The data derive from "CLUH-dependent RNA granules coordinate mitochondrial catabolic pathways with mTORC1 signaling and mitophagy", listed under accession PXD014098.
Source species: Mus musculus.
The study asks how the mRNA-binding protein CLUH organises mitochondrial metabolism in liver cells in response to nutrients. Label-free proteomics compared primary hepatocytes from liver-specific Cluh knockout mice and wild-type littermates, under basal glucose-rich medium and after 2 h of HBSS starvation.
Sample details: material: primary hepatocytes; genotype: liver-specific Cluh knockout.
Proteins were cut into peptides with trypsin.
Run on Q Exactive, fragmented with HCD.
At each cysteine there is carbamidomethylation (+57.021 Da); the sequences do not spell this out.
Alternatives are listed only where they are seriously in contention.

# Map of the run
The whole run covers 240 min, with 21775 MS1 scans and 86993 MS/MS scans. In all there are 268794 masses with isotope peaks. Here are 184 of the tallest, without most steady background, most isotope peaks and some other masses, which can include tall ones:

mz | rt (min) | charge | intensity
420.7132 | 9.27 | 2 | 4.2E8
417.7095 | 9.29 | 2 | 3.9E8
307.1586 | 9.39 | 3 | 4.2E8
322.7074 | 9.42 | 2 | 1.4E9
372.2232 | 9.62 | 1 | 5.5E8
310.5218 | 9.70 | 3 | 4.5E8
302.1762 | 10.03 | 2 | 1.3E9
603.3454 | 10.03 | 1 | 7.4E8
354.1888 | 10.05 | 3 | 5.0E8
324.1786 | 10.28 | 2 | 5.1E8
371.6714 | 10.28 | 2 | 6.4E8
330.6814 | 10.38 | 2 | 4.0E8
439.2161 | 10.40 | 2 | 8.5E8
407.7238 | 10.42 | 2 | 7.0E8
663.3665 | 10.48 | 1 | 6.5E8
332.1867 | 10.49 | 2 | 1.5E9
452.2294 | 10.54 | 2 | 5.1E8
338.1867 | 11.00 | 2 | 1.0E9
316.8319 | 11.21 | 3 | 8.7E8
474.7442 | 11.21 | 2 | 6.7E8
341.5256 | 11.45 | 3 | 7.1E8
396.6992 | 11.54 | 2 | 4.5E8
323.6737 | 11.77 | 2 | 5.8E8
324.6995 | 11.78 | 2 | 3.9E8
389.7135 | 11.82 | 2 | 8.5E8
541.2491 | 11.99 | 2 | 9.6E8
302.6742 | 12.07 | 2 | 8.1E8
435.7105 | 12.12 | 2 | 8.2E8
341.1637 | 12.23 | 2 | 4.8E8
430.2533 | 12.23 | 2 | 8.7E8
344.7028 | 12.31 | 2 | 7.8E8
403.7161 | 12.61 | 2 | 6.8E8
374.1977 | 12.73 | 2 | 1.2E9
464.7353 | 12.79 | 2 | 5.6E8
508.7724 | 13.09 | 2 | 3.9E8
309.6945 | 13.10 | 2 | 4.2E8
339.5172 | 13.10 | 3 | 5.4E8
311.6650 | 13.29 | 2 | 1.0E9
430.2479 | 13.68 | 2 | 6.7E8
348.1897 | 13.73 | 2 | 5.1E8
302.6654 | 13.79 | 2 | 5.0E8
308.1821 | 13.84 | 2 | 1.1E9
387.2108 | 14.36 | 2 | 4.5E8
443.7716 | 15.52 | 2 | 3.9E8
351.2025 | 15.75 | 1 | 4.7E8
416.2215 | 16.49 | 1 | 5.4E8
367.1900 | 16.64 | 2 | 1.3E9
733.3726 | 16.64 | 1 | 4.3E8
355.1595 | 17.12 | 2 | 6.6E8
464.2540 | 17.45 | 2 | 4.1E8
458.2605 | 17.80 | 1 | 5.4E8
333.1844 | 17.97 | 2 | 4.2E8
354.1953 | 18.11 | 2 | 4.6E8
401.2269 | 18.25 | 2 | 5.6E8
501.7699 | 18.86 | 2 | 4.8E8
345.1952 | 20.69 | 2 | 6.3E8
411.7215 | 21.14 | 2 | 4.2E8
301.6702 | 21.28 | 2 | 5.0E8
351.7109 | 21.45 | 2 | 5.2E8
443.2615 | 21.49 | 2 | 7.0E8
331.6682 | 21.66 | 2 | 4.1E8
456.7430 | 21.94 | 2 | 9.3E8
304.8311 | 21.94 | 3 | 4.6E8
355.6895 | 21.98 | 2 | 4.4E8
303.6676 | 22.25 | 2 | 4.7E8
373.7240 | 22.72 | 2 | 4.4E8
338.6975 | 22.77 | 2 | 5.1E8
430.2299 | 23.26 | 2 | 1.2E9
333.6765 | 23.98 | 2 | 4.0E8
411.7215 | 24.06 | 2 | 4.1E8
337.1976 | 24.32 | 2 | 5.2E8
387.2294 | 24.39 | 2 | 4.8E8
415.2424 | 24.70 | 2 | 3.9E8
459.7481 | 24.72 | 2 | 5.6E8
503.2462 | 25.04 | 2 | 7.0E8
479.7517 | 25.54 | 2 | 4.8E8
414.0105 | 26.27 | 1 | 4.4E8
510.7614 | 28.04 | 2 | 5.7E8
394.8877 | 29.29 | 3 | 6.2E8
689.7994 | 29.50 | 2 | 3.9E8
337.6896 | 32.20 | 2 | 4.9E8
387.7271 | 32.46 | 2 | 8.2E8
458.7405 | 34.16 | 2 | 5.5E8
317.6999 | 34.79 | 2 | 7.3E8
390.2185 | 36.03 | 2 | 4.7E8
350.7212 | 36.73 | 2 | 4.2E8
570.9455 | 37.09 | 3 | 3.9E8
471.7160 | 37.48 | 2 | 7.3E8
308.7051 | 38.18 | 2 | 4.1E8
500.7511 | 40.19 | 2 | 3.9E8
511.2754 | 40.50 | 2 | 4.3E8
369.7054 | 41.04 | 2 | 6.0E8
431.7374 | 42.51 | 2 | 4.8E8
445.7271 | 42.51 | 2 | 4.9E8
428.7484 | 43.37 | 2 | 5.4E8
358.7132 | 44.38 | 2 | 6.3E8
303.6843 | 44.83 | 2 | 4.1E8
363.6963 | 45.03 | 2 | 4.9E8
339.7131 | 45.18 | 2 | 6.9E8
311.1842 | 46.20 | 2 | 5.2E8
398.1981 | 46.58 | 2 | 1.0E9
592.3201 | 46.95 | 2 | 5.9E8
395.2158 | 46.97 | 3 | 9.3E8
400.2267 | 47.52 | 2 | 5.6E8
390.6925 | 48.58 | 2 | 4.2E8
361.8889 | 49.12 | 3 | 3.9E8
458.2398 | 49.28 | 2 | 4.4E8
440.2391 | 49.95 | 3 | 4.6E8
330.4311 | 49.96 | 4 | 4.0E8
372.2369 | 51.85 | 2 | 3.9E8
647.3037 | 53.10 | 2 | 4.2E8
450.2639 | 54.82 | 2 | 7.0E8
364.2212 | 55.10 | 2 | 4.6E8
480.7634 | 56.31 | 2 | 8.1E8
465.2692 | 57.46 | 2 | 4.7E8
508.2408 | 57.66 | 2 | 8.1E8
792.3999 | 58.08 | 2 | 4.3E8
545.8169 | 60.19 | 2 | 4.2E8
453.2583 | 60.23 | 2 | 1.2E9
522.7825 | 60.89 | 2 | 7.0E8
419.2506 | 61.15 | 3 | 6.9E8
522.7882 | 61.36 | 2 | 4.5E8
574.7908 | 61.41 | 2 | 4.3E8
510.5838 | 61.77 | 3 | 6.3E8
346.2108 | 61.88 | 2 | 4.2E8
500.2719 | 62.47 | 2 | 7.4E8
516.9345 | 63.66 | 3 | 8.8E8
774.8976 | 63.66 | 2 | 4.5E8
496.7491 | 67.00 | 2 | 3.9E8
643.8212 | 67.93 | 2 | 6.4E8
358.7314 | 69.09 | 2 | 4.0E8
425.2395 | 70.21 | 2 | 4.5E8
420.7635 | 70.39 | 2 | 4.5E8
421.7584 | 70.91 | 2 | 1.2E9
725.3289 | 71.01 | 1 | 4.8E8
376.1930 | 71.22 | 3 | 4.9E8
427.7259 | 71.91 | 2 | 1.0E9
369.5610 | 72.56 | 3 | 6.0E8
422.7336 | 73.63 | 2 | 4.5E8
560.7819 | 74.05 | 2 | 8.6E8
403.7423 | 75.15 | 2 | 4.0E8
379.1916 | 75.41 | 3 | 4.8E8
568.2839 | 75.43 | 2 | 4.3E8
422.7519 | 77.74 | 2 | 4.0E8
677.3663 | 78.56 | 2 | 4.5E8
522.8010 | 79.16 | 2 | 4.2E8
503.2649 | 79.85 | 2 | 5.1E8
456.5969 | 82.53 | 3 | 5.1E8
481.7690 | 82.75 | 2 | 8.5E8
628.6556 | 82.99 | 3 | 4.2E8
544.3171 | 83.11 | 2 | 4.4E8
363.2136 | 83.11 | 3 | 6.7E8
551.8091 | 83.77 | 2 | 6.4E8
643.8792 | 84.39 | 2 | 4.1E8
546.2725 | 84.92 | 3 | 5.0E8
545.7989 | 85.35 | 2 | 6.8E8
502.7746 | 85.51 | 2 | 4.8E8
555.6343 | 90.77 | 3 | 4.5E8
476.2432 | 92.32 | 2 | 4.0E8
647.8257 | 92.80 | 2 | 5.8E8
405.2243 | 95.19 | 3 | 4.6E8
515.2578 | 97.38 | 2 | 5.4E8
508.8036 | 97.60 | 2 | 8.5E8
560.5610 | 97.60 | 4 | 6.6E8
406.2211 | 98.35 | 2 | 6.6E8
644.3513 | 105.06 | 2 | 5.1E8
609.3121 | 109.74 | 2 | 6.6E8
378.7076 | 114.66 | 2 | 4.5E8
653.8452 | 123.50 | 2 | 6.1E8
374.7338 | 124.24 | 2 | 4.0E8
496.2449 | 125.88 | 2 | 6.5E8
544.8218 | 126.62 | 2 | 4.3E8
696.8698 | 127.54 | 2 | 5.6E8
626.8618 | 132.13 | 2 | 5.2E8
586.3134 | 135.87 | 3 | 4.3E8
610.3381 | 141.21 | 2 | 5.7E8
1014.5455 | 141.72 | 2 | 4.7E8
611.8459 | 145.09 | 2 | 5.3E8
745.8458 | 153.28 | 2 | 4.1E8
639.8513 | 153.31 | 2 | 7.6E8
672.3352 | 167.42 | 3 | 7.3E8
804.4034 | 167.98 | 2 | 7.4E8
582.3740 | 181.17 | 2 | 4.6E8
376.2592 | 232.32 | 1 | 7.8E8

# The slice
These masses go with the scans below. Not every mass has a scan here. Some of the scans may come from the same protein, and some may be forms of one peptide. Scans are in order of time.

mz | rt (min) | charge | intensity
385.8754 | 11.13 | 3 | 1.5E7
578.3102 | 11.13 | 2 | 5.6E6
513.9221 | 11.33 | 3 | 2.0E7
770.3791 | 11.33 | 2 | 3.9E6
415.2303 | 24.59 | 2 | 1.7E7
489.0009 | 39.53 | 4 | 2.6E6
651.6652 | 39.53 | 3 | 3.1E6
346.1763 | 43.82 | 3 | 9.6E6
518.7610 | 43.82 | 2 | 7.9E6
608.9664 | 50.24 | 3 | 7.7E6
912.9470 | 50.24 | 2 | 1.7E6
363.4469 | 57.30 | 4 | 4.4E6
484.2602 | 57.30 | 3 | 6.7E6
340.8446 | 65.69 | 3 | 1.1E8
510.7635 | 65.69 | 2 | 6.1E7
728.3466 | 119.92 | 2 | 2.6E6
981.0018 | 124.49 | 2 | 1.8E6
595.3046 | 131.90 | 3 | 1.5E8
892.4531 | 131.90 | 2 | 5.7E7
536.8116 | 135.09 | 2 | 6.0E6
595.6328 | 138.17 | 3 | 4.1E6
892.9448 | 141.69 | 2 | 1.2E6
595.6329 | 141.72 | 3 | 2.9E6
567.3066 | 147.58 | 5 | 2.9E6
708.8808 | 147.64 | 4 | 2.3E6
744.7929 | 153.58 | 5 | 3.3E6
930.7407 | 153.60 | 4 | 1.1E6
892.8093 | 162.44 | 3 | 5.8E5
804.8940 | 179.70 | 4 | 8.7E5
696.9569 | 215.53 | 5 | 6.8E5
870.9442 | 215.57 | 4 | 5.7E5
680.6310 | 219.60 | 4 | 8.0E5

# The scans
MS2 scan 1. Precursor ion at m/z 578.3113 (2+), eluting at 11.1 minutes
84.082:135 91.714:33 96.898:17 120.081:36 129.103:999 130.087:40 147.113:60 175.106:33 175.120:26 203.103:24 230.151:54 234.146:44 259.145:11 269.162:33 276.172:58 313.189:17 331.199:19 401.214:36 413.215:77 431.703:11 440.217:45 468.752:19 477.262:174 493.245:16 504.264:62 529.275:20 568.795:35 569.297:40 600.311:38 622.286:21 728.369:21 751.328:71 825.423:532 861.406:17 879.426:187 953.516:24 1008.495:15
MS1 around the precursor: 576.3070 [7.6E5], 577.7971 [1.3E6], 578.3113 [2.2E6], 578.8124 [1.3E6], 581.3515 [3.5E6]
Putative IDs: {"TTKPQAQPER": "99%"}
From: Ferrochelatase, mitochondrial (Fech, P22315)
Assigned peaks: 84.082 [imm K-17], 175.106 [a2], 175.120 [y1], 203.103 [b2], 313.189 [b3-18], 331.199 [b3], 401.214 [y3], 413.215 [y7(2+)], 468.752 [y8-17(2+)], 477.262 [y8(2+)], 529.275 [y4], 600.311 [y5], 728.369 [y6], 825.423 [y7], 953.516 [y8]
Apparently also in the isolation window: FKKEEQMSK/2 at m/z 577.80, with 147.113 [y1], 234.146 [y2], 276.172 [b2], 493.245 [y4], 622.286 [y5], 751.328 [y6], 879.426 [y7]

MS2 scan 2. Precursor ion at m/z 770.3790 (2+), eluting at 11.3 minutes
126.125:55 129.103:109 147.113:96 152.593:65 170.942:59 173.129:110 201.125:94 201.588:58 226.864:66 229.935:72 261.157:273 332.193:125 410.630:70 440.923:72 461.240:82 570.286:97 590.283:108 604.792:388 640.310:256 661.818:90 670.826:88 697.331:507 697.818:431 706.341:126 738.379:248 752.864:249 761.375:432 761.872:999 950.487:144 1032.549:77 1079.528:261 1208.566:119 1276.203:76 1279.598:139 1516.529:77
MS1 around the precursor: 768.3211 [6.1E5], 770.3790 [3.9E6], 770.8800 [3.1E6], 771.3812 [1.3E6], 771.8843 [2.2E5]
Putative IDs: {"SLAEQRQHEEANK": "99%"}
From: PC4 and SFRS1-interacting protein (Psip1, Q99JF8)
Assigned peaks: 129.103 [y1-18], 147.113 [y1], 173.129 [a2], 201.125 [b2], 261.157 [y2], 332.193 [y3], 461.240 [y4], 570.286 [y9(2+)], 590.283 [y5], 604.792 [b10(2+)], 640.310 [b11(2+)], 661.818 [y11-17(2+)], 697.331 [b12(2+)], 761.375 [parent-18(2+)], 761.872 [parent-17(2+)], 950.487 [b8], 1079.528 [b9], 1208.566 [b10], 1279.598 [b11]

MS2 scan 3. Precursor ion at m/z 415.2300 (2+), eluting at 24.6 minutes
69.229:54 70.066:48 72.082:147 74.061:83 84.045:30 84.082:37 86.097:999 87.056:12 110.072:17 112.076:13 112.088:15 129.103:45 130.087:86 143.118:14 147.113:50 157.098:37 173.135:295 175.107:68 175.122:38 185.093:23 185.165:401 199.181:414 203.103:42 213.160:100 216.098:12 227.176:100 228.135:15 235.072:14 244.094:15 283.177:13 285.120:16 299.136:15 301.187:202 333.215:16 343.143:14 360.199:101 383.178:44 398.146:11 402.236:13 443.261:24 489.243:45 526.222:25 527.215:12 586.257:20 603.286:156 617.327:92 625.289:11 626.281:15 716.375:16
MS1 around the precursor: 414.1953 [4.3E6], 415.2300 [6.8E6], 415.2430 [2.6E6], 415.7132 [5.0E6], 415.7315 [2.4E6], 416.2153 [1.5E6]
Putative IDs: {"LLNEGQR": "98%"}
From: Dipeptidyl peptidase 2 (Dpp7, Q9ET22)
Assigned peaks: 84.045 [imm E-18], 86.097 [imm L/I], 87.056 [imm N], 112.088 [imm R-17], 175.122 [y1], 199.181 [a2], 216.098 [internal NE-28], 227.176 [b2], 228.135 [internal LN], 244.094 [internal NE], 360.199 [y3], 489.243 [y4], 586.257 [y5-17], 603.286 [y5], 716.375 [y6]

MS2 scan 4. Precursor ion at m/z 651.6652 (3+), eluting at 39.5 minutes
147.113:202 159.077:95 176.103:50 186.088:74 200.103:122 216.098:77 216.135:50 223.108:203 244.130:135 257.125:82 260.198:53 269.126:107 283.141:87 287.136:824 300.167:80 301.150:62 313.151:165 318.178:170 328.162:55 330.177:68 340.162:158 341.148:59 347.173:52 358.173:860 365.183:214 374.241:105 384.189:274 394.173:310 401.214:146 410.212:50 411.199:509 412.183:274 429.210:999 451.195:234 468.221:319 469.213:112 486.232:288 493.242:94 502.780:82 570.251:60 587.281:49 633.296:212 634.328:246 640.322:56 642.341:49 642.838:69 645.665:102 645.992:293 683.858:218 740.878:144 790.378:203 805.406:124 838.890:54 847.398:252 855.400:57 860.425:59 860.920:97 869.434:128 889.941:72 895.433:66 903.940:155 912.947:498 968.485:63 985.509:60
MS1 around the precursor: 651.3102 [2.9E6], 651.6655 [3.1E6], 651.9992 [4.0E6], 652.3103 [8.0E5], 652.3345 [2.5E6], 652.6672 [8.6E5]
Putative IDs: {"KSQENPGNLPRNEDNLK": "99%"}
From: Protein FAM234A (Fam234a, Q8C0Z1)
Assigned peaks: 147.113 [y1], 216.135 [b2], 260.198 [y2], 269.126 [internal NPG], 341.148 [internal ENP], 374.241 [y3], 570.251 [b5-17], 587.281 [b5], 645.665 [parent-18(3+)], 645.992 [parent-17(3+)], 683.858 [y12(2+)], 740.878 [y13(2+)], 790.378 [b14(2+)], 805.406 [y14(2+)], 838.890 [b15-17(2+)], 847.398 [b15(2+)], 855.400 [b8], 860.425 [y15-18(2+)], 860.920 [y15-17(2+)], 869.434 [y15(2+)], 895.433 [b16-17(2+)], 903.940 [b16(2+)], 912.947 [y16(2+)], 968.485 [b9], 985.509 [y8]

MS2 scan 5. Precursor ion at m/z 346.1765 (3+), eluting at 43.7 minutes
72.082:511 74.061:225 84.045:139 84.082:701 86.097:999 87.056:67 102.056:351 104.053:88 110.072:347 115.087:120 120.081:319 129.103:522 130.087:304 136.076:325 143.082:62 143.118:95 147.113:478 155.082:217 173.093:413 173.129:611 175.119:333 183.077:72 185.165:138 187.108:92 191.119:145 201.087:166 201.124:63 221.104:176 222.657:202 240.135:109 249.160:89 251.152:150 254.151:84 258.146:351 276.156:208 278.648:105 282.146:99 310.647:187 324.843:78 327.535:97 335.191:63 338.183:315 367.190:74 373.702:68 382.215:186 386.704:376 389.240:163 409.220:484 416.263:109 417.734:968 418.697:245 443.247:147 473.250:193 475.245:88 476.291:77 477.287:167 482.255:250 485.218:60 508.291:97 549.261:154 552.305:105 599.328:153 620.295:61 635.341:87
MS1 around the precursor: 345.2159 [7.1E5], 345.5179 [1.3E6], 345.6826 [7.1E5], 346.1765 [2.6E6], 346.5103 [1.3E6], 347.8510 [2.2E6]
Putative IDs: {"SLHM[+15.9949]YLEK": "99%"}
From: Enoyl-CoA delta isomerase 1, mitochondrial (Eci1, P42125)
Assigned peaks: 74.061 [y1(2+)], 84.045 [imm E-18], 84.082 [imm K-17], 86.097 [imm L/I], 102.056 [imm E], 104.053 [imm M], 110.072 [imm H], 129.103 [y1-18], 130.087 [y1-17], 136.076 [imm Y], 147.113 [y1], 173.129 [a2], 201.124 [b2], 258.146 [y2-18], 276.156 [y2], 324.843 [parent-64(3+)], 338.183 [b3], 389.240 [y3], 443.247 [y7-64(2+)], 475.245 [y7(2+)], 485.218 [b4], 552.305 [y4], 635.341 [y5-64]

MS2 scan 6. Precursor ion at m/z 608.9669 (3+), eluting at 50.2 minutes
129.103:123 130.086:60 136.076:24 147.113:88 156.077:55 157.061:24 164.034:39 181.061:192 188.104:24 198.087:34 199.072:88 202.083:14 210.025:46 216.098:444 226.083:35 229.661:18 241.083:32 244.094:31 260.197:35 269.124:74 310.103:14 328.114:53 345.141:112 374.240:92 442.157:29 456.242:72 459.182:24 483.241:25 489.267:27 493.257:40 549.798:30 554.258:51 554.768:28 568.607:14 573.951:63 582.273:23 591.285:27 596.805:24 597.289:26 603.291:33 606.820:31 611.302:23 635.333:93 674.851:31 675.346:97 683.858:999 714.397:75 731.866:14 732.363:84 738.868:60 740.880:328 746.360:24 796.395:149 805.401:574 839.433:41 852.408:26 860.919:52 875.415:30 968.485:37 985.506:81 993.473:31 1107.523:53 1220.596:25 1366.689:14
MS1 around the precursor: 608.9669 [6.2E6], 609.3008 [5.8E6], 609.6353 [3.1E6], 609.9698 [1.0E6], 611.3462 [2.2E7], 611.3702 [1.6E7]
Compared with scan 4, this peptide measures about 128.09 Da lighter. Recurring here: that scan's y1, y2, y3, y8, y12(2+), y13(2+) and y14(2+). Moved by the same mass: that scan's b5 to 459.182 (b4 here).
Putative IDs: {"SQENPGNLPRNEDNLK": "99%"}
From: Protein FAM234A (Fam234a, Q8C0Z1)
Assigned peaks: 129.103 [y1-18], 130.086 [y1-17], 147.113 [y1], 188.104 [a2], 198.087 [b2-18], 199.072 [b2-17], 216.098 [b2], 226.083 [internal EN-18], 244.094 [internal EN], 260.197 [y2], 269.124 [internal NPG], 328.114 [b3-17], 345.141 [b3], 374.240 [y3], 442.157 [b4-17], 459.182 [b4], 489.267 [y4], 493.257 [y8(2+)], 549.798 [y9(2+)], 603.291 [parent-17(3+)], 606.820 [y10(2+)], 635.333 [y11(2+)], 674.851 [y12-18(2+)], 675.346 [y12-17(2+)], 683.858 [y12(2+)], 740.880 [y13(2+)], 796.395 [y14-18(2+)], 805.401 [y14(2+)], 860.919 [y15-17(2+)], 968.485 [y8-17], 985.506 [y8]

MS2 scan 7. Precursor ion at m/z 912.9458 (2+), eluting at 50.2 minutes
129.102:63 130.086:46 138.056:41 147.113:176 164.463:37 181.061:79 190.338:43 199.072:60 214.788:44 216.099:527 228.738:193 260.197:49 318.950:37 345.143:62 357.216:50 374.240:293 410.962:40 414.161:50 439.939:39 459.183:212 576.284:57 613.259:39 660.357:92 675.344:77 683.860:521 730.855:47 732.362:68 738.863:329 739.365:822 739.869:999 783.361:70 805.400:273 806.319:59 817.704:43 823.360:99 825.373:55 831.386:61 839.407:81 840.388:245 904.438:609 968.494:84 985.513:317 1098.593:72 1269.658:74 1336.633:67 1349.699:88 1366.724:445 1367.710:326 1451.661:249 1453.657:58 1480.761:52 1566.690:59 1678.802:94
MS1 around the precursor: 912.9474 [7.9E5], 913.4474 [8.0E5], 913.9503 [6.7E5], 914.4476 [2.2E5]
Same neutral mass as scan 6, at another charge and at about the same time. Shared peaks include that scan's b3, b4, y1, y2, y3, y8, y12(2+) and y14(2+).
Putative IDs: {"SQENPGNLPRNEDNLK": "99%"}
From: Protein FAM234A (Fam234a, Q8C0Z1)
Assigned peaks: 129.102 [y1-18], 130.086 [y1-17], 147.113 [y1], 199.072 [b2-17], 216.099 [b2], 260.197 [y2], 345.143 [b3], 357.216 [y3-17], 374.240 [y3], 459.183 [b4], 613.259 [b6], 675.344 [y12-17(2+)], 683.860 [y12(2+)], 732.362 [y6], 783.361 [b14(2+)], 805.400 [y14(2+)], 823.360 [b8-17], 831.386 [b15-17(2+)], 840.388 [b8], 904.438 [parent-17(2+)], 968.494 [y8-17], 985.513 [y8], 1098.593 [y9], 1269.658 [y11], 1336.633 [b12], 1349.699 [y12-17], 1366.724 [y12], 1451.661 [b13], 1480.761 [y13], 1678.802 [b15]

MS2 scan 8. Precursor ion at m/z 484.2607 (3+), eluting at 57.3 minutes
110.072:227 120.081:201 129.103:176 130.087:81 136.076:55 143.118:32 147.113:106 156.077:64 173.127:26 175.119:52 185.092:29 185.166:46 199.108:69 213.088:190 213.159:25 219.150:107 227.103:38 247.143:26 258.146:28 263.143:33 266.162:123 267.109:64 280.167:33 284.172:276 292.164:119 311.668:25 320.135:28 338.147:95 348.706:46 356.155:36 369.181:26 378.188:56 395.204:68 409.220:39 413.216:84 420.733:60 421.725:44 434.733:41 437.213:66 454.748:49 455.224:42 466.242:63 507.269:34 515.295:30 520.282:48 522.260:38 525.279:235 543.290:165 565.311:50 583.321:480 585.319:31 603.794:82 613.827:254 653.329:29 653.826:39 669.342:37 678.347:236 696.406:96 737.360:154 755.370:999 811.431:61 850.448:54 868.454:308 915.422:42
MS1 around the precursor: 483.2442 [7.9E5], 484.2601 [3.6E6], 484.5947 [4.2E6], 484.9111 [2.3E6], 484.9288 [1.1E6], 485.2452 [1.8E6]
Putative IDs: {"EGRLSPDIVAEHK": "99%"}
From: NAD(P)H dehydrogenase [quinone] 1 (Nqo1, Q64669)
Assigned peaks: 110.072 [imm H], 129.103 [y1-18], 130.087 [y1-17], 147.113 [y1], 185.092 [internal SP], 185.166 [internal IV-28], 213.088 [internal PD], 213.159 [internal IV], 263.143 [b5-18(2+)], 266.162 [y2-18], 267.109 [internal EH], 284.172 [y2], 292.164 [y5(2+)], 311.668 [b6-18(2+)], 320.135 [internal AEH-18], 338.147 [internal AEH], 348.706 [y6(2+)], 369.181 [b7-18(2+)], 378.188 [b7(2+)], 395.204 [y3-18], 413.216 [y3], 434.733 [b8(2+)], 437.213 [internal VAEH], 454.748 [y8(2+)], 466.242 [y4-18], 515.295 [a5], 525.279 [b5-18], 543.290 [b5], 565.311 [y5-18], 583.321 [y5], 696.406 [y6], 737.360 [b7-18], 755.370 [b7], 811.431 [y7], 850.448 [b8-18], 868.454 [b8]

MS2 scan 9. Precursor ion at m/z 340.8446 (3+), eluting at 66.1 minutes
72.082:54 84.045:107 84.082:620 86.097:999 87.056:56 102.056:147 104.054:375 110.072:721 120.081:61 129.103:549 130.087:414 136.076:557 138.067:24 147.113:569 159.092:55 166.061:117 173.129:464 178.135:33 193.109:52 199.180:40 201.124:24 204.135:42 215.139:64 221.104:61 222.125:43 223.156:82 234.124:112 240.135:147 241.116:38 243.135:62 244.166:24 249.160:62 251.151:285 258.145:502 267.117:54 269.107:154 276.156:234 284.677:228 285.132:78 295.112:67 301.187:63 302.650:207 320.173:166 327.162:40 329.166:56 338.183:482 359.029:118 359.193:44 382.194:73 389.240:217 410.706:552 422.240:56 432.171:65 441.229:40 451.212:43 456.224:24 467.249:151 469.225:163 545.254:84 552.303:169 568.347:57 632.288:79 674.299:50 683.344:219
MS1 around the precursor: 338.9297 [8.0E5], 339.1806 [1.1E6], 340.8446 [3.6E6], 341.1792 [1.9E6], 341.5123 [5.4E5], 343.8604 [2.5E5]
Relative to scan 5, the neutral mass is about 16.00 Da lighter. The peaks in common include that scan's b2, b3, y1, y2, y3 and y4. Shifted by that mass, divided by the ion's charge: that scan's b4 to 469.225, y7(2+) to 467.249.
Putative IDs: {"SLHMYLEK": "99%"}
From: Enoyl-CoA delta isomerase 1, mitochondrial (Eci1, P42125)
Assigned peaks: 84.045 [imm E-18], 84.082 [imm K-17], 86.097 [imm L/I], 102.056 [imm E], 104.054 [imm M], 110.072 [imm H], 129.103 [y1-18], 130.087 [y1-17], 136.076 [imm Y], 147.113 [y1], 173.129 [a2], 201.124 [b2], 215.139 [internal LE-28], 223.156 [internal LH-28], 243.135 [internal LE], 251.151 [internal LH], 258.145 [y2-18], 267.117 [internal MY-28], 269.107 [internal HM], 276.156 [y2], 295.112 [internal MY], 320.173 [b3-18], 338.183 [b3], 382.194 [internal LHM], 389.240 [y3], 410.706 [y6(2+)], 432.171 [internal HMY], 441.229 [a4], 451.212 [b4-18], 467.249 [y7(2+)], 469.225 [b4], 545.254 [internal LHMY], 552.303 [y4], 632.288 [b5], 683.344 [y5]

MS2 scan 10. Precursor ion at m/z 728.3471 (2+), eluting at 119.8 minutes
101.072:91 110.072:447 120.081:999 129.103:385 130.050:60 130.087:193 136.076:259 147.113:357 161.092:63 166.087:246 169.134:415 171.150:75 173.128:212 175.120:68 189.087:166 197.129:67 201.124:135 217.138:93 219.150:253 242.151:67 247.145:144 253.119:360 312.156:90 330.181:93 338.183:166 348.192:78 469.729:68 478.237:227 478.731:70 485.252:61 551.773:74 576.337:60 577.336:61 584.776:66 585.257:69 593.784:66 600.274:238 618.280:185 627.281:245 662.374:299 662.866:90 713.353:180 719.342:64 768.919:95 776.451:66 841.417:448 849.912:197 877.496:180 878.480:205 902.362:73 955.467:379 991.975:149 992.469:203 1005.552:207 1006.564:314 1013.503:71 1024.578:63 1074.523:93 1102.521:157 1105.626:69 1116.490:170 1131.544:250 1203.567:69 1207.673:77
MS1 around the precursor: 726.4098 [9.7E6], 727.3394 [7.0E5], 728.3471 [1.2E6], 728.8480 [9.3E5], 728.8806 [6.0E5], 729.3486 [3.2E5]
Putative IDs: {"QREADIQNFTSF": "99%"}
From: Enoyl-CoA delta isomerase 1, mitochondrial (Eci1, P42125)
Assigned peaks: 101.072 [a1], 120.081 [imm F], 166.087 [y1], 253.119 [y2], 469.729 [b8-17(2+)], 478.237 [b8(2+)], 485.252 [b4], 551.773 [b9(2+)], 593.784 [b10-17(2+)], 600.274 [b5], 713.353 [b6], 719.342 [parent-18(2+)], 841.417 [b7], 955.467 [b8], 1102.521 [b9], 1203.567 [b10]

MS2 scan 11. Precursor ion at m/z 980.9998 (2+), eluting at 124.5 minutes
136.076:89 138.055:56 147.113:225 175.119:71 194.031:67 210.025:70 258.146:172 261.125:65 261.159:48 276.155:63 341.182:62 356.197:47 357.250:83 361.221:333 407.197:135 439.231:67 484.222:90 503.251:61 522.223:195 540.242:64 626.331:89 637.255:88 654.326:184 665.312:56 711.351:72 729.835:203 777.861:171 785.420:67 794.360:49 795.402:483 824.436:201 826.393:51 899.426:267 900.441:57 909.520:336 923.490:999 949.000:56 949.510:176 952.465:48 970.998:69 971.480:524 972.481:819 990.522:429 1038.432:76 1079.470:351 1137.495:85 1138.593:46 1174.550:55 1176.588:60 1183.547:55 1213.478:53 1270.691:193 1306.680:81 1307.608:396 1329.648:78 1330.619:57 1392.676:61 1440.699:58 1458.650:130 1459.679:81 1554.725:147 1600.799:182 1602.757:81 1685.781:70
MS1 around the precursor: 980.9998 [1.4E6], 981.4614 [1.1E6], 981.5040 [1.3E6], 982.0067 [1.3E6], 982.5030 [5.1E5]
Putative IDs: {"DRLALSEADSLVQSDVSR": "90%"}
From: Mitochondrial import inner membrane translocase subunit Tim29 (Timm29, Q8BGX2)
Assigned peaks: 175.119 [y1], 361.221 [y3], 439.231 [b4-17], 785.420 [b7], 923.490 [y17(2+)], 971.480 [b9], 972.481 [parent-17(2+)], 990.522 [y9], 1176.588 [y11], 1392.676 [y13], 1600.799 [b15]

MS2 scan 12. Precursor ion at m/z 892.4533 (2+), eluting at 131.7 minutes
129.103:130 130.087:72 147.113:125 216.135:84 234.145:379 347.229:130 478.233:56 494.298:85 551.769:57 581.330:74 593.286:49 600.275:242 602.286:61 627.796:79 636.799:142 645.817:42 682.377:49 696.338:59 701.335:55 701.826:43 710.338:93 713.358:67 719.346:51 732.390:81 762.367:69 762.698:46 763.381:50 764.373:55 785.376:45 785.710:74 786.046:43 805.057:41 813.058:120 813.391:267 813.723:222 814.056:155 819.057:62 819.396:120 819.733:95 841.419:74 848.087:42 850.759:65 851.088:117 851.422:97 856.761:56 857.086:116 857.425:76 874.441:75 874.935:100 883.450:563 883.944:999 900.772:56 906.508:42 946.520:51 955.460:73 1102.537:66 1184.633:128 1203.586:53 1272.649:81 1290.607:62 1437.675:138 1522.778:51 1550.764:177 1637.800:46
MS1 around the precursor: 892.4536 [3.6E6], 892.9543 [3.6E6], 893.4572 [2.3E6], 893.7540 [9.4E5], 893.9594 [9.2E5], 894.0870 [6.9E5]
Against scan 10, the neutral mass is about 328.21 Da heavier. Recurring here: that scan's b5, b6, b7, b8, b8(2+), b9, b9(2+) and b10. Moved by the same mass: scan 10's y1 to 494.298 (y4 here), y2 to 581.330 (y5 here).
Putative IDs: {"QREADIQNFTSFISK": "99%"}
From: Enoyl-CoA delta isomerase 1, mitochondrial (Eci1, P42125)
Assigned peaks: 129.103 [y1-18], 130.087 [y1-17], 147.113 [y1], 216.135 [y2-18], 234.145 [y2], 347.229 [y3], 478.233 [b8(2+)], 494.298 [y4], 551.769 [b9(2+)], 581.330 [y5], 593.286 [b10-18(2+)], 600.275 [b5], 602.286 [b10(2+)], 636.799 [b11-18(2+)], 682.377 [y6], 696.338 [b6-17], 710.338 [b12-18(2+)], 713.358 [b6], 719.346 [b12(2+)], 819.396 [b14(2+)], 841.419 [b7], 883.450 [parent-18(2+)], 883.944 [parent-17(2+)], 955.460 [b8], 1102.537 [b9], 1184.633 [y10], 1203.586 [b10], 1290.607 [b11], 1437.675 [b12], 1550.764 [b13], 1637.800 [b14]

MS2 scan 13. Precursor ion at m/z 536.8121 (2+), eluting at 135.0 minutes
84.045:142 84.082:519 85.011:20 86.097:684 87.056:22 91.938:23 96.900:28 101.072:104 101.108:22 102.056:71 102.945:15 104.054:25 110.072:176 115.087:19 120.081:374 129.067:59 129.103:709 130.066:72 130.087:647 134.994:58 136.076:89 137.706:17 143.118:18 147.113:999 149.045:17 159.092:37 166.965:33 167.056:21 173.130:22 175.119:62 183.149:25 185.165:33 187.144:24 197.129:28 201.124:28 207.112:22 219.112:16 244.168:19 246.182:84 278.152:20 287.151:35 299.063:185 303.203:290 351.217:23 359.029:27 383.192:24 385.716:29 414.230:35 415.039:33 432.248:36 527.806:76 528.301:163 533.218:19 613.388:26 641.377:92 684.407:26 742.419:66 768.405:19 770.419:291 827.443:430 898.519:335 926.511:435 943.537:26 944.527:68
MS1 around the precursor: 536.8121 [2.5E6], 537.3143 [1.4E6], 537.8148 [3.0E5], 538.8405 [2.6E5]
Putative IDs: {"[-17.0265]-QLFRIEGVK": "99%"}
From: NFU1 iron-sulfur cluster scaffold homolog, mitochondrial (Nfu1, Q9QZ23)
Assigned peaks: 84.045 [a1], 84.082 [imm K-17], 86.097 [imm L/I], 101.072 [imm Q], 101.108 [imm K], 102.056 [imm E], 120.081 [imm F], 129.103 [y1-18], 130.087 [y1-17], 147.113 [y1], 197.129 [a2], 207.112 [b2-18], 246.182 [y2], 303.203 [y3], 351.217 [y6(2+)], 385.716 [b6(2+)], 414.230 [b7(2+)], 432.248 [y4], 527.806 [parent-18(2+)], 528.301 [b4], 641.377 [b5], 684.407 [y6-17], 770.419 [b6], 827.443 [b7], 898.519 [a8], 926.511 [b8]

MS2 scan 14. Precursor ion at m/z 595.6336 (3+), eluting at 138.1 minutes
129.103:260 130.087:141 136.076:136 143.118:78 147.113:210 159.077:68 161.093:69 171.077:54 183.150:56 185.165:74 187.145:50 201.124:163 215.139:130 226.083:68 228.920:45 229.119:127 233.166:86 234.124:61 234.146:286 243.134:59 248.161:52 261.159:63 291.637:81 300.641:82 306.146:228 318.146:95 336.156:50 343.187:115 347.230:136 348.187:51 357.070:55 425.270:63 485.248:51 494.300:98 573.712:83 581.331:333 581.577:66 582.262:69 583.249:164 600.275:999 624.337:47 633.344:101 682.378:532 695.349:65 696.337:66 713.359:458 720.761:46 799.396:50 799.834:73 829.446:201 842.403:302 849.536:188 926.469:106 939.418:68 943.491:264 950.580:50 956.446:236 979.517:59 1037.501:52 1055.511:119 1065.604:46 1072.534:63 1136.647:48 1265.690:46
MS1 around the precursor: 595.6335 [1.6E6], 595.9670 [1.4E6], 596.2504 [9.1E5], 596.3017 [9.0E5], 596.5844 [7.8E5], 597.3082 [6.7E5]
Compared with scan 12, this peptide measures about 0.99 Da heavier. The peaks in common include that scan's b5, b6, y1, y2, y3, y4, y5 and y6. Shifted by that mass: that scan's b7 to 842.403, b8 to 956.446.
Putative IDs: {"QREADIQ[+0.9840]NFTSFISK": "99%"}
From: Enoyl-CoA delta isomerase 1, mitochondrial (Eci1, P42125)
Assigned peaks: 129.103 [y1-18], 130.087 [y1-17], 147.113 [y1], 201.124 [internal IS], 215.139 [internal IQ[+0.9840]-28], 229.119 [internal DI], 233.166 [internal FI-28], 234.124 [b4-18(2+)], 234.146 [y2], 243.134 [internal IQ[+0.9840]], 261.159 [internal FI], 291.637 [b5-18(2+)], 300.641 [b5(2+)], 318.146 [internal FTS-18], 336.156 [internal FTS], 347.230 [y3], 485.248 [b4], 494.300 [y4], 581.331 [y5], 582.262 [b5-18], 583.249 [b5-17], 600.275 [b5], 682.378 [y6], 695.349 [b6-18], 696.337 [b6-17], 713.359 [b6], 829.446 [y7], 842.403 [b7], 926.469 [y8-17], 939.418 [b8-17], 943.491 [y8], 956.446 [b8], 1055.511 [y9-17], 1072.534 [y9]

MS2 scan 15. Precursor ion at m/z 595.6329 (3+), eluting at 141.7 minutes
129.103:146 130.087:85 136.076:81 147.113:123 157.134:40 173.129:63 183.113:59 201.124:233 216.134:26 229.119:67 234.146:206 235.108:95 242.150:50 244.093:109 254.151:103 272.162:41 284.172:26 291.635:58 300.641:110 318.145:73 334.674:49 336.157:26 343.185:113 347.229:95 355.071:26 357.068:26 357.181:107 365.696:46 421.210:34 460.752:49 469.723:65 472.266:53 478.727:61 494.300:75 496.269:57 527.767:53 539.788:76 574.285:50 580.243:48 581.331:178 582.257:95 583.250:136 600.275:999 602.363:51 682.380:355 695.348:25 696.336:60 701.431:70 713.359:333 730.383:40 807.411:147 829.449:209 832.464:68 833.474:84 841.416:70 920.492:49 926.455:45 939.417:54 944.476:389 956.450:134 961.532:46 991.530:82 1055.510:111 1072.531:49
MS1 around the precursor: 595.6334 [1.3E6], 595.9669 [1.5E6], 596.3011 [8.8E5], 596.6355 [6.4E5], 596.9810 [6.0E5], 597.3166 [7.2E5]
Same precursor as scan 14, but 4 min later. A modification may sit on another residue here, which would move the fragments between the two sites. Recurring here: scan 14's y1, y2, y3, y4, y5, y6, y7 and y9.
Putative IDs: {"QREADIQN[+0.9840]FTSFISK": "99%"}
From: Enoyl-CoA delta isomerase 1, mitochondrial (Eci1, P42125)
Assigned peaks: 129.103 [y1-18], 130.087 [y1-17], 147.113 [y1], 173.129 [internal IS-28], 183.113 [internal IS-18], 201.124 [internal IS], 216.134 [y2-18], 229.119 [internal DI], 234.146 [y2], 235.108 [internal SF], 242.150 [internal IQ], 244.093 [internal QN[+0.9840]], 291.635 [b5-18(2+)], 300.641 [b5(2+)], 318.145 [internal FTS-18], 336.157 [internal FTS], 347.229 [y3], 357.181 [b6(2+)], 421.210 [b7(2+)], 469.723 [b8-18(2+)], 478.727 [b8(2+)], 494.300 [y4], 527.767 [y9-18(2+)], 581.331 [y5], 583.250 [b5-17], 600.275 [b5], 682.380 [y6], 695.348 [b6-18], 696.336 [b6-17], 713.359 [b6], 829.449 [y7], 841.416 [b7], 926.455 [y8-18], 939.417 [b8-17], 944.476 [y8], 956.450 [b8], 1055.510 [y9-17], 1072.531 [y9]

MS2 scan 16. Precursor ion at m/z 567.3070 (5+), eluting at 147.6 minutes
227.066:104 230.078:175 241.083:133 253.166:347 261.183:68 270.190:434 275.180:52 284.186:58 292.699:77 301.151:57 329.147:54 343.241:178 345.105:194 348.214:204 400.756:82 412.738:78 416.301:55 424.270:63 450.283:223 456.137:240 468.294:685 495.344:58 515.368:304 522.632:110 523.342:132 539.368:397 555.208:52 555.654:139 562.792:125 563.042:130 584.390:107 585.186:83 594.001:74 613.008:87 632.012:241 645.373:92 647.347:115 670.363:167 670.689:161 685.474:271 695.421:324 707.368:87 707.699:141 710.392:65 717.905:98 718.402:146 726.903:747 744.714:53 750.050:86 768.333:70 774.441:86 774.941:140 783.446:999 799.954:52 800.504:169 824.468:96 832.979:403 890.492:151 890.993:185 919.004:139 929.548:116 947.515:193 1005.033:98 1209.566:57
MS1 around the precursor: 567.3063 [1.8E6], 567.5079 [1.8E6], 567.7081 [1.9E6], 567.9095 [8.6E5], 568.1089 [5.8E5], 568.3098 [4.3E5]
Putative IDs: {"IRPTVQEDGGDVIYRGFEDGIVRLK": "99%"}
From: NFU1 iron-sulfur cluster scaffold homolog, mitochondrial (Nfu1, Q9QZ23)
Assigned peaks: 230.078 [internal DGG], 253.166 [b2-17], 270.190 [b2], 275.180 [b5-18(2+)], 284.186 [b5(2+)], 329.147 [internal GGDV], 343.241 [y6(2+)], 345.105 [internal DGGD], 348.214 [b6(2+)], 400.756 [y7(2+)], 412.738 [b7(2+)], 416.301 [y3], 450.283 [b4-18], 468.294 [b4], 515.368 [y4], 522.632 [y13(3+)], 555.654 [y14(3+)], 594.001 [y15(3+)], 613.008 [y16(3+)], 632.012 [y17(3+)], 645.373 [y11(2+)], 670.363 [y18(3+)], 685.474 [y6], 695.421 [b6], 717.905 [y12-18(2+)], 718.402 [y12-18(2+)+i], 726.903 [y12(2+)], 774.441 [y13-18(2+)], 774.941 [y13-17(2+)], 783.446 [y13(2+)], 800.504 [y7], 824.468 [b7], 832.979 [y14(2+)], 890.492 [y15(2+)], 890.993 [y15(2+)+i], 919.004 [y16(2+)], 929.548 [y8], 947.515 [y17(2+)], 1005.033 [y18(2+)]

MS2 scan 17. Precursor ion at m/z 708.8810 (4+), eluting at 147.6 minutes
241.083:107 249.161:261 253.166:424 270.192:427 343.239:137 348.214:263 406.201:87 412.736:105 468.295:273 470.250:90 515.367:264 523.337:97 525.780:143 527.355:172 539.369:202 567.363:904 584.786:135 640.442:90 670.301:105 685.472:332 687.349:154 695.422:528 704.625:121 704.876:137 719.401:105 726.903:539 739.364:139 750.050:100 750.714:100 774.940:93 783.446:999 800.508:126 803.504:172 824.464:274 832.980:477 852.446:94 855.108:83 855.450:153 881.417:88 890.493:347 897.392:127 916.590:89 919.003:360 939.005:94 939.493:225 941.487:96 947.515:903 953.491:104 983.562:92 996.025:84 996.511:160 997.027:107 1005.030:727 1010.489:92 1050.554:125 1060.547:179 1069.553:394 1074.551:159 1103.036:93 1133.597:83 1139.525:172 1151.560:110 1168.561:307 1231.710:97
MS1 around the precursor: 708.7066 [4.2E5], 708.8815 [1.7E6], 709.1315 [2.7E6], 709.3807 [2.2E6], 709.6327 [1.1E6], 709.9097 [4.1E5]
The same neutral mass as scan 16, in a different charge state and at about the same time. Recurring here: scan 16's y7, y12(2+), y13(2+), y14(2+), y15(2+), y16(2+), y17(2+) and y18(2+).
Putative IDs: {"IRPTVQEDGGDVIYRGFEDGIVRLK": "99%"}
From: NFU1 iron-sulfur cluster scaffold homolog, mitochondrial (Nfu1, Q9QZ23)
Assigned peaks: 253.166 [b2-17], 270.192 [b2], 343.239 [y6(2+)], 348.214 [b6(2+)], 412.736 [b7(2+)], 468.295 [b4], 470.250 [b8(2+)], 515.367 [y4], 539.369 [a5], 567.363 [b5], 584.786 [b11(2+)], 685.472 [y6], 695.422 [b6], 704.625 [parent-17(4+)], 704.876 [parent-17(4+)+i], 726.903 [y12(2+)], 783.446 [y13(2+)], 800.508 [y7], 824.464 [b7], 832.980 [y14(2+)], 855.108 [y23(3+)], 855.450 [y23(3+)+i], 890.493 [y15(2+)], 919.003 [y16(2+)], 939.005 [y17-17(2+)], 939.493 [b8], 947.515 [y17(2+)], 996.025 [y18-18(2+)], 996.511 [b9], 1005.030 [y18(2+)], 1060.547 [y19-18(2+)], 1069.553 [y19(2+)], 1103.036 [b20(2+)], 1168.561 [b11]

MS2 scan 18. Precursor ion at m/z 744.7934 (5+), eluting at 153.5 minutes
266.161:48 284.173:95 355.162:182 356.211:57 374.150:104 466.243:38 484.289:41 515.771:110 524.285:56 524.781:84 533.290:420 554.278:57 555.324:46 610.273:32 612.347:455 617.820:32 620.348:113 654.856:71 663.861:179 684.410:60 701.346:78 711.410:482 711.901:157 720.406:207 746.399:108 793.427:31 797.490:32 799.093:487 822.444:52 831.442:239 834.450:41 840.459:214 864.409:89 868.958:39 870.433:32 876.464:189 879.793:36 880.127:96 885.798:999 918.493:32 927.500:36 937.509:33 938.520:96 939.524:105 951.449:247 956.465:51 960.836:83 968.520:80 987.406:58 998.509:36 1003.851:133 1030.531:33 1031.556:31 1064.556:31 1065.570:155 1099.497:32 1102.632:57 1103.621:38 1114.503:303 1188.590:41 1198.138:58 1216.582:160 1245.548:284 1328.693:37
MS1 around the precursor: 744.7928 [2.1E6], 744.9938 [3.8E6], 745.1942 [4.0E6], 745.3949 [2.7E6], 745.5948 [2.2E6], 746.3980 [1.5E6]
Putative IDs: {"RSEVVILFSAHSLPMSVVNRGDPYPQEVGATVHK": "99%"}
From: Ferrochelatase, mitochondrial (Fech, P22315)
Assigned peaks: 266.161 [y2-18], 284.173 [y2], 355.162 [internal PQE], 356.211 [y7(2+)], 484.289 [y4], 524.285 [y10-18(2+)], 524.781 [y10-17(2+)], 533.290 [y10(2+)], 555.324 [y5], 612.347 [y6], 620.348 [b11(2+)], 654.856 [b12-18(2+)], 663.861 [b12(2+)], 684.410 [b6], 711.410 [y7], 711.901 [b13-17(2+)], 720.406 [b13(2+)], 797.490 [b7], 799.093 [b22(3+)], 822.444 [y8-18], 831.442 [b23(3+)], 834.450 [b15(2+)], 840.459 [y8], 868.958 [b16-18(2+)], 885.798 [b24(3+)], 918.493 [b17-18(2+)], 927.500 [b17(2+)], 960.836 [b26(3+)], 968.520 [y9], 1003.851 [b27(3+)], 1065.570 [y10], 1102.632 [b10], 1198.138 [b22(2+)]

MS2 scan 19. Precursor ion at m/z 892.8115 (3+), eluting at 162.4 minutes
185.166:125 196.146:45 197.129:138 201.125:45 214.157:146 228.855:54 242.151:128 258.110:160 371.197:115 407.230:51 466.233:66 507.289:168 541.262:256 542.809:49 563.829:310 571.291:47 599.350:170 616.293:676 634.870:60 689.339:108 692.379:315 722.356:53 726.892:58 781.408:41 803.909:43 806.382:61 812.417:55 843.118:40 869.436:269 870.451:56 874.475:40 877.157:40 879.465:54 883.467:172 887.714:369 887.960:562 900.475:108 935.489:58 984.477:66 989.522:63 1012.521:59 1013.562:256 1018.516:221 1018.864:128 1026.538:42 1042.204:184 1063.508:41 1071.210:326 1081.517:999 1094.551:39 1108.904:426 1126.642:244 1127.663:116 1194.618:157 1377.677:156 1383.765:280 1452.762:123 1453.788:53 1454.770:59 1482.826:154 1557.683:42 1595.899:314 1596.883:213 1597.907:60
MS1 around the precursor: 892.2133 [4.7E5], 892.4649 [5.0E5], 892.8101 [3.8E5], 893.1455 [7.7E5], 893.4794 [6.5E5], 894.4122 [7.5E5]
Putative IDs: {"VLEDSRTVLIAADVLPDGPVPQDEK": "99%"}
From: Coiled-coil domain-containing protein 134 (Ccdc134, Q8C7V8)
Assigned peaks: 185.166 [a2], 197.129 [internal PV], 201.125 [internal TV], 258.110 [internal AAD], 371.197 [internal IAAD], 466.233 [internal PDGPV], 507.289 [b9(2+)], 541.262 [y10(2+)], 563.829 [b10(2+)], 599.350 [b11(2+)], 616.293 [y5], 634.870 [b12(2+)], 692.379 [b13(2+)], 812.417 [y7], 869.436 [y8], 883.467 [b8-17], 900.475 [b8], 984.477 [y9], 1013.562 [b9], 1063.508 [y10-18], 1081.517 [y10], 1126.642 [b10], 1194.618 [y11], 1383.765 [b13], 1482.826 [b14], 1595.899 [b15]

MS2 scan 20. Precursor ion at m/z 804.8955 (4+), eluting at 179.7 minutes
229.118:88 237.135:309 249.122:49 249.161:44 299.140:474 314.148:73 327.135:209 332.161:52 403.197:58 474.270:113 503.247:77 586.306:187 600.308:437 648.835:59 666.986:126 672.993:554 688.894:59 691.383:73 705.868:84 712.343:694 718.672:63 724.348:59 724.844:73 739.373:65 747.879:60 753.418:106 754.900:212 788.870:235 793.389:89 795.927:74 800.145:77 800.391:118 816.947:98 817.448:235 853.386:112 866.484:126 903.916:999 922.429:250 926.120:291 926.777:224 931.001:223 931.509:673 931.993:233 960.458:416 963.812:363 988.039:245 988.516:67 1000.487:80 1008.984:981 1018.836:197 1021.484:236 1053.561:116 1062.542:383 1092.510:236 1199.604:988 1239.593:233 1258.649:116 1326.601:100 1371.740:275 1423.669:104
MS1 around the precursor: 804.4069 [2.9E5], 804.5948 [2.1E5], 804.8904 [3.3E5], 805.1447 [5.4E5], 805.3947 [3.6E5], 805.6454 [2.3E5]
Putative IDs: {"YYIGFRYVHPLTEEAIEEMERDGLER selected as M+1": "90%"}
From: Ferrochelatase, mitochondrial (Fech, P22315)
Assigned peaks: 237.135 [internal VH], 299.140 [a2], 327.135 [b2], 474.270 [y4], 503.247 [y8(2+)], 600.308 [b9(2+)], 648.835 [b10(2+)], 672.993 [y17(3+)], 718.672 [y18(3+)], 724.348 [y12(2+)], 724.844 [y12(2+)+i], 788.870 [y13(2+)], 800.145 [parent-18(4+)], 800.391 [parent-17(4+)], 853.386 [y14(2+)], 903.916 [y15(2+)], 926.120 [y23(3+)], 960.458 [y16(2+)], 963.812 [y24(3+)], 1008.984 [y17(2+)], 1062.542 [b8], 1199.604 [b9]

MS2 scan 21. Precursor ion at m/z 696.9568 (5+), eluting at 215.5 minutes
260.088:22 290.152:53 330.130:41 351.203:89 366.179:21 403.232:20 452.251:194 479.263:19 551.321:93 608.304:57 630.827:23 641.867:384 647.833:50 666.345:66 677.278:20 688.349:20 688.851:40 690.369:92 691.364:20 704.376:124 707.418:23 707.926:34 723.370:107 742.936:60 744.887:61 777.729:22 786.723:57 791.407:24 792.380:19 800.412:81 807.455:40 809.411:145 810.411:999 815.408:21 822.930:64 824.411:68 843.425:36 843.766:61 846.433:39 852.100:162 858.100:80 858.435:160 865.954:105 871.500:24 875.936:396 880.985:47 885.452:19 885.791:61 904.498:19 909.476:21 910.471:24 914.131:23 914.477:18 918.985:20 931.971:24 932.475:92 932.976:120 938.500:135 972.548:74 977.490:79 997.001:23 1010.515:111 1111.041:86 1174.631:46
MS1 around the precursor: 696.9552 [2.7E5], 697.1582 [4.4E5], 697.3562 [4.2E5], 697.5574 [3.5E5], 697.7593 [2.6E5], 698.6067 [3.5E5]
Putative IDs: {"VQDYLRRFESIPDMLELDHLTVSGDVTFGK": "99%"}
From: UTP--glucose-1-phosphate uridylyltransferase (Ugp2, Q91ZJ5)
Assigned peaks: 260.088 [internal SGD], 351.203 [y3], 366.179 [internal LDH], 452.251 [y4], 479.263 [internal LDHL], 551.321 [y5], 630.827 [y12(2+)], 647.833 [b10(2+)], 666.345 [y6], 688.349 [y13(2+)], 704.376 [b11(2+)], 723.370 [y7], 744.887 [y14(2+)], 786.723 [b19(3+)], 792.380 [y8-18], 800.412 [y15-18(2+)], 809.411 [y15(2+)], 810.411 [y8], 824.411 [b20(3+)], 858.100 [b21(3+)], 858.435 [b21(3+)+i], 865.954 [y16(2+)], 875.936 [b14(2+)], 909.476 [y9], 914.477 [b7-17], 932.475 [b15(2+)], 932.976 [b15(2+)+i], 977.490 [b25(3+)], 997.001 [b16(2+)], 1010.515 [y10], 1111.041 [b18(2+)]

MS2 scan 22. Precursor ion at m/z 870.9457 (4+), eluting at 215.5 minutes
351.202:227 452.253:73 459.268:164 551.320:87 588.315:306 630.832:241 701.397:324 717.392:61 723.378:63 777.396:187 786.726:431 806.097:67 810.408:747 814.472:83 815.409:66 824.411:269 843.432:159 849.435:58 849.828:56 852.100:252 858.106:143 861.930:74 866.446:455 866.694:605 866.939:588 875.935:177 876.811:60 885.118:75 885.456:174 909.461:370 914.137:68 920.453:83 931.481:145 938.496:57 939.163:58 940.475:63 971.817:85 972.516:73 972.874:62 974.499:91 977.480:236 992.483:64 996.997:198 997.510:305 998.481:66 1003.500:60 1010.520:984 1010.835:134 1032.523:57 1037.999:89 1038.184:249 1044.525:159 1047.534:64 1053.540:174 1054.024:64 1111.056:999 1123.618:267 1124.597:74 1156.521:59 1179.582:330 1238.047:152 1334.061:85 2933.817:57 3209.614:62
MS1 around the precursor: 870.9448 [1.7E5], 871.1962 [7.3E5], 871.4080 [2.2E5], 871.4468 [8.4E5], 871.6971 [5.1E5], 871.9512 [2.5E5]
The same neutral mass as scan 21, in a different charge state and at about the same time. Recurring here: that scan's y3, y4, y5, y7, y8, y9, y10 and y12(2+).
Putative IDs: {"VQDYLRRFESIPDMLELDHLTVSGDVTFGK": "90%"}
From: UTP--glucose-1-phosphate uridylyltransferase (Ugp2, Q91ZJ5)
Assigned peaks: 351.202 [y3], 452.253 [y4], 551.320 [y5], 630.832 [y12(2+)], 723.378 [y7], 786.726 [b19(3+)], 810.408 [y8], 824.411 [b20(3+)], 858.106 [b21(3+)], 866.446 [parent-18(4+)], 866.694 [parent-17(4+)], 866.939 [b14-18(2+)], 875.935 [b14(2+)], 909.461 [y9], 931.481 [y17(2+)], 977.480 [b25(3+)], 996.997 [b16(2+)], 1010.520 [y10], 1044.525 [b17-18(2+)], 1053.540 [b17(2+)], 1111.056 [b18(2+)], 1123.618 [y11], 1179.582 [b19(2+)]

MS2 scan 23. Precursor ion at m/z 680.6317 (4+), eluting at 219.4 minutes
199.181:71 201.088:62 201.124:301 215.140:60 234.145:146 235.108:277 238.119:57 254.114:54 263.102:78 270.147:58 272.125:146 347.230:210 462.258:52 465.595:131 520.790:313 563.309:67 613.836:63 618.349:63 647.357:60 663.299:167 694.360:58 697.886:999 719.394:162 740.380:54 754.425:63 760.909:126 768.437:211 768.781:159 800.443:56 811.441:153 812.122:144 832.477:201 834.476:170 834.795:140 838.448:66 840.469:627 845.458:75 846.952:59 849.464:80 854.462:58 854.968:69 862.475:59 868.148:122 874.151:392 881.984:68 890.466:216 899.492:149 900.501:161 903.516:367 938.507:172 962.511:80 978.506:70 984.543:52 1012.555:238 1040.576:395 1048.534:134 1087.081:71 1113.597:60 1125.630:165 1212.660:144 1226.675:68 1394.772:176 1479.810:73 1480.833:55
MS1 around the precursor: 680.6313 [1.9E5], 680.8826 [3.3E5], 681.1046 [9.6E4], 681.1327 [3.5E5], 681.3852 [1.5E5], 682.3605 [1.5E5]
Putative IDs: {"VTSEVNRLLAELPASVHALTGVDLSK": "99%"}
From: Flotillin-2 (Flot2, Q60634)
Assigned peaks: 201.088 [internal AE], 201.124 [b2], 215.140 [internal LT], 234.145 [y2], 270.147 [b3-18], 272.125 [internal GVD], 347.230 [y3], 462.258 [y4], 465.595 [y14(3+)], 520.790 [y10(2+)], 613.836 [y12(2+)], 618.349 [y6], 697.886 [y14(2+)], 719.394 [y7], 754.425 [y15(2+)], 768.437 [y22(3+)], 832.477 [y8], 840.469 [b16(2+)], 845.458 [y17-18(2+)], 854.462 [y17(2+)], 854.968 [y17(2+)+i], 874.151 [y25(3+)], 899.492 [b8], 900.501 [b8+i], 903.516 [y9], 1040.576 [y10], 1212.660 [b11], 1226.675 [y12], 1394.772 [y14]

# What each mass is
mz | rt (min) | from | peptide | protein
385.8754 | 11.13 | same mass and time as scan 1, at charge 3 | TTKPQAQPER | Fech
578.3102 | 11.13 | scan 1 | TTKPQAQPER | Fech
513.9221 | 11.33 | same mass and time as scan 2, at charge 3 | SLAEQRQHEEANK | Psip1
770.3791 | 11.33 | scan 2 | SLAEQRQHEEANK | Psip1
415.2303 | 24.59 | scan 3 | LLNEGQR | Dpp7
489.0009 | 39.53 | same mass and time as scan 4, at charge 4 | KSQENPGNLPRNEDNLK | Fam234a
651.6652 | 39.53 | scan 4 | KSQENPGNLPRNEDNLK | Fam234a
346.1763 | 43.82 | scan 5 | SLHM[+15.9949]YLEK | Eci1
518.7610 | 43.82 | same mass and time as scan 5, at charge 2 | SLHM[+15.9949]YLEK | Eci1
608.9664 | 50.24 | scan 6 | SQENPGNLPRNEDNLK | Fam234a
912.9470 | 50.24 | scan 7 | SQENPGNLPRNEDNLK | Fam234a
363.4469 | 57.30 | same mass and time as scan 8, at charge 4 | EGRLSPDIVAEHK | Nqo1
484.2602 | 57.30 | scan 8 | EGRLSPDIVAEHK | Nqo1
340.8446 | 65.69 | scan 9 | SLHMYLEK | Eci1
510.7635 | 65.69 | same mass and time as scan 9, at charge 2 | SLHMYLEK | Eci1
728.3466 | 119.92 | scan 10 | QREADIQNFTSF | Eci1
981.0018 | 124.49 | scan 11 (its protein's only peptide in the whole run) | DRLALSEADSLVQSDVSR | Timm29 (rests on one peptide)
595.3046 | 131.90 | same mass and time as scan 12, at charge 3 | QREADIQNFTSFISK | Eci1
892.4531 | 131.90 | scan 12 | QREADIQNFTSFISK | Eci1
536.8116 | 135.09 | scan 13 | [-17.0265]-QLFRIEGVK | Nfu1
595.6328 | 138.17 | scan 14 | QREADIQ[+0.9840]NFTSFISK | Eci1
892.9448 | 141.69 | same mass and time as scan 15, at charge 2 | QREADIQN[+0.9840]FTSFISK | Eci1
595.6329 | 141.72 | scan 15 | QREADIQN[+0.9840]FTSFISK | Eci1
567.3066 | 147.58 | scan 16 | IRPTVQEDGGDVIYRGFEDGIVRLK | Nfu1
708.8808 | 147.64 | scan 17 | IRPTVQEDGGDVIYRGFEDGIVRLK | Nfu1
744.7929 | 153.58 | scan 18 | RSEVVILFSAHSLPMSVVNRGDPYPQEVGATVHK | Fech
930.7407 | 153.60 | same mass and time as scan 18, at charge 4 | RSEVVILFSAHSLPMSVVNRGDPYPQEVGATVHK | Fech
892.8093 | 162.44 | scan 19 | VLEDSRTVLIAADVLPDGPVPQDEK | Ccdc134
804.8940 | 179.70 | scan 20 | YYIGFRYVHPLTEEAIEEMERDGLER selected as M+1 | Fech
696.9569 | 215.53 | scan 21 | VQDYLRRFESIPDMLELDHLTVSGDVTFGK | Ugp2
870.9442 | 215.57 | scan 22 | VQDYLRRFESIPDMLELDHLTVSGDVTFGK | Ugp2
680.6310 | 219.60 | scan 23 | VTSEVNRLLAELPASVHALTGVDLSK | Flot2

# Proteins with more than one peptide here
- Scans 1, 18 and 20: 3 peptides of Ferrochelatase, mitochondrial (Fech, P22315). These scans cover residues 54-63, 158-183 and 252-285 of its 422 residues.
- Scans 4, 6 and 7: 2 peptides of Protein FAM234A (Fam234a, Q8C0Z1). These scans cover residues 20-36 of its 555 residues.
- Scans 5, 9, 10, 12, 14 and 15: 3 peptides of Enoyl-CoA delta isomerase 1, mitochondrial (Eci1, P42125). These scans cover residues 256-270 and 276-283 of its 289 residues.
- Scans 13, 16 and 17: 2 peptides of NFU1 iron-sulfur cluster scaffold homolog, mitochondrial (Nfu1, Q9QZ23). These scans cover residues 100-108 and 181-205 of its 255 residues.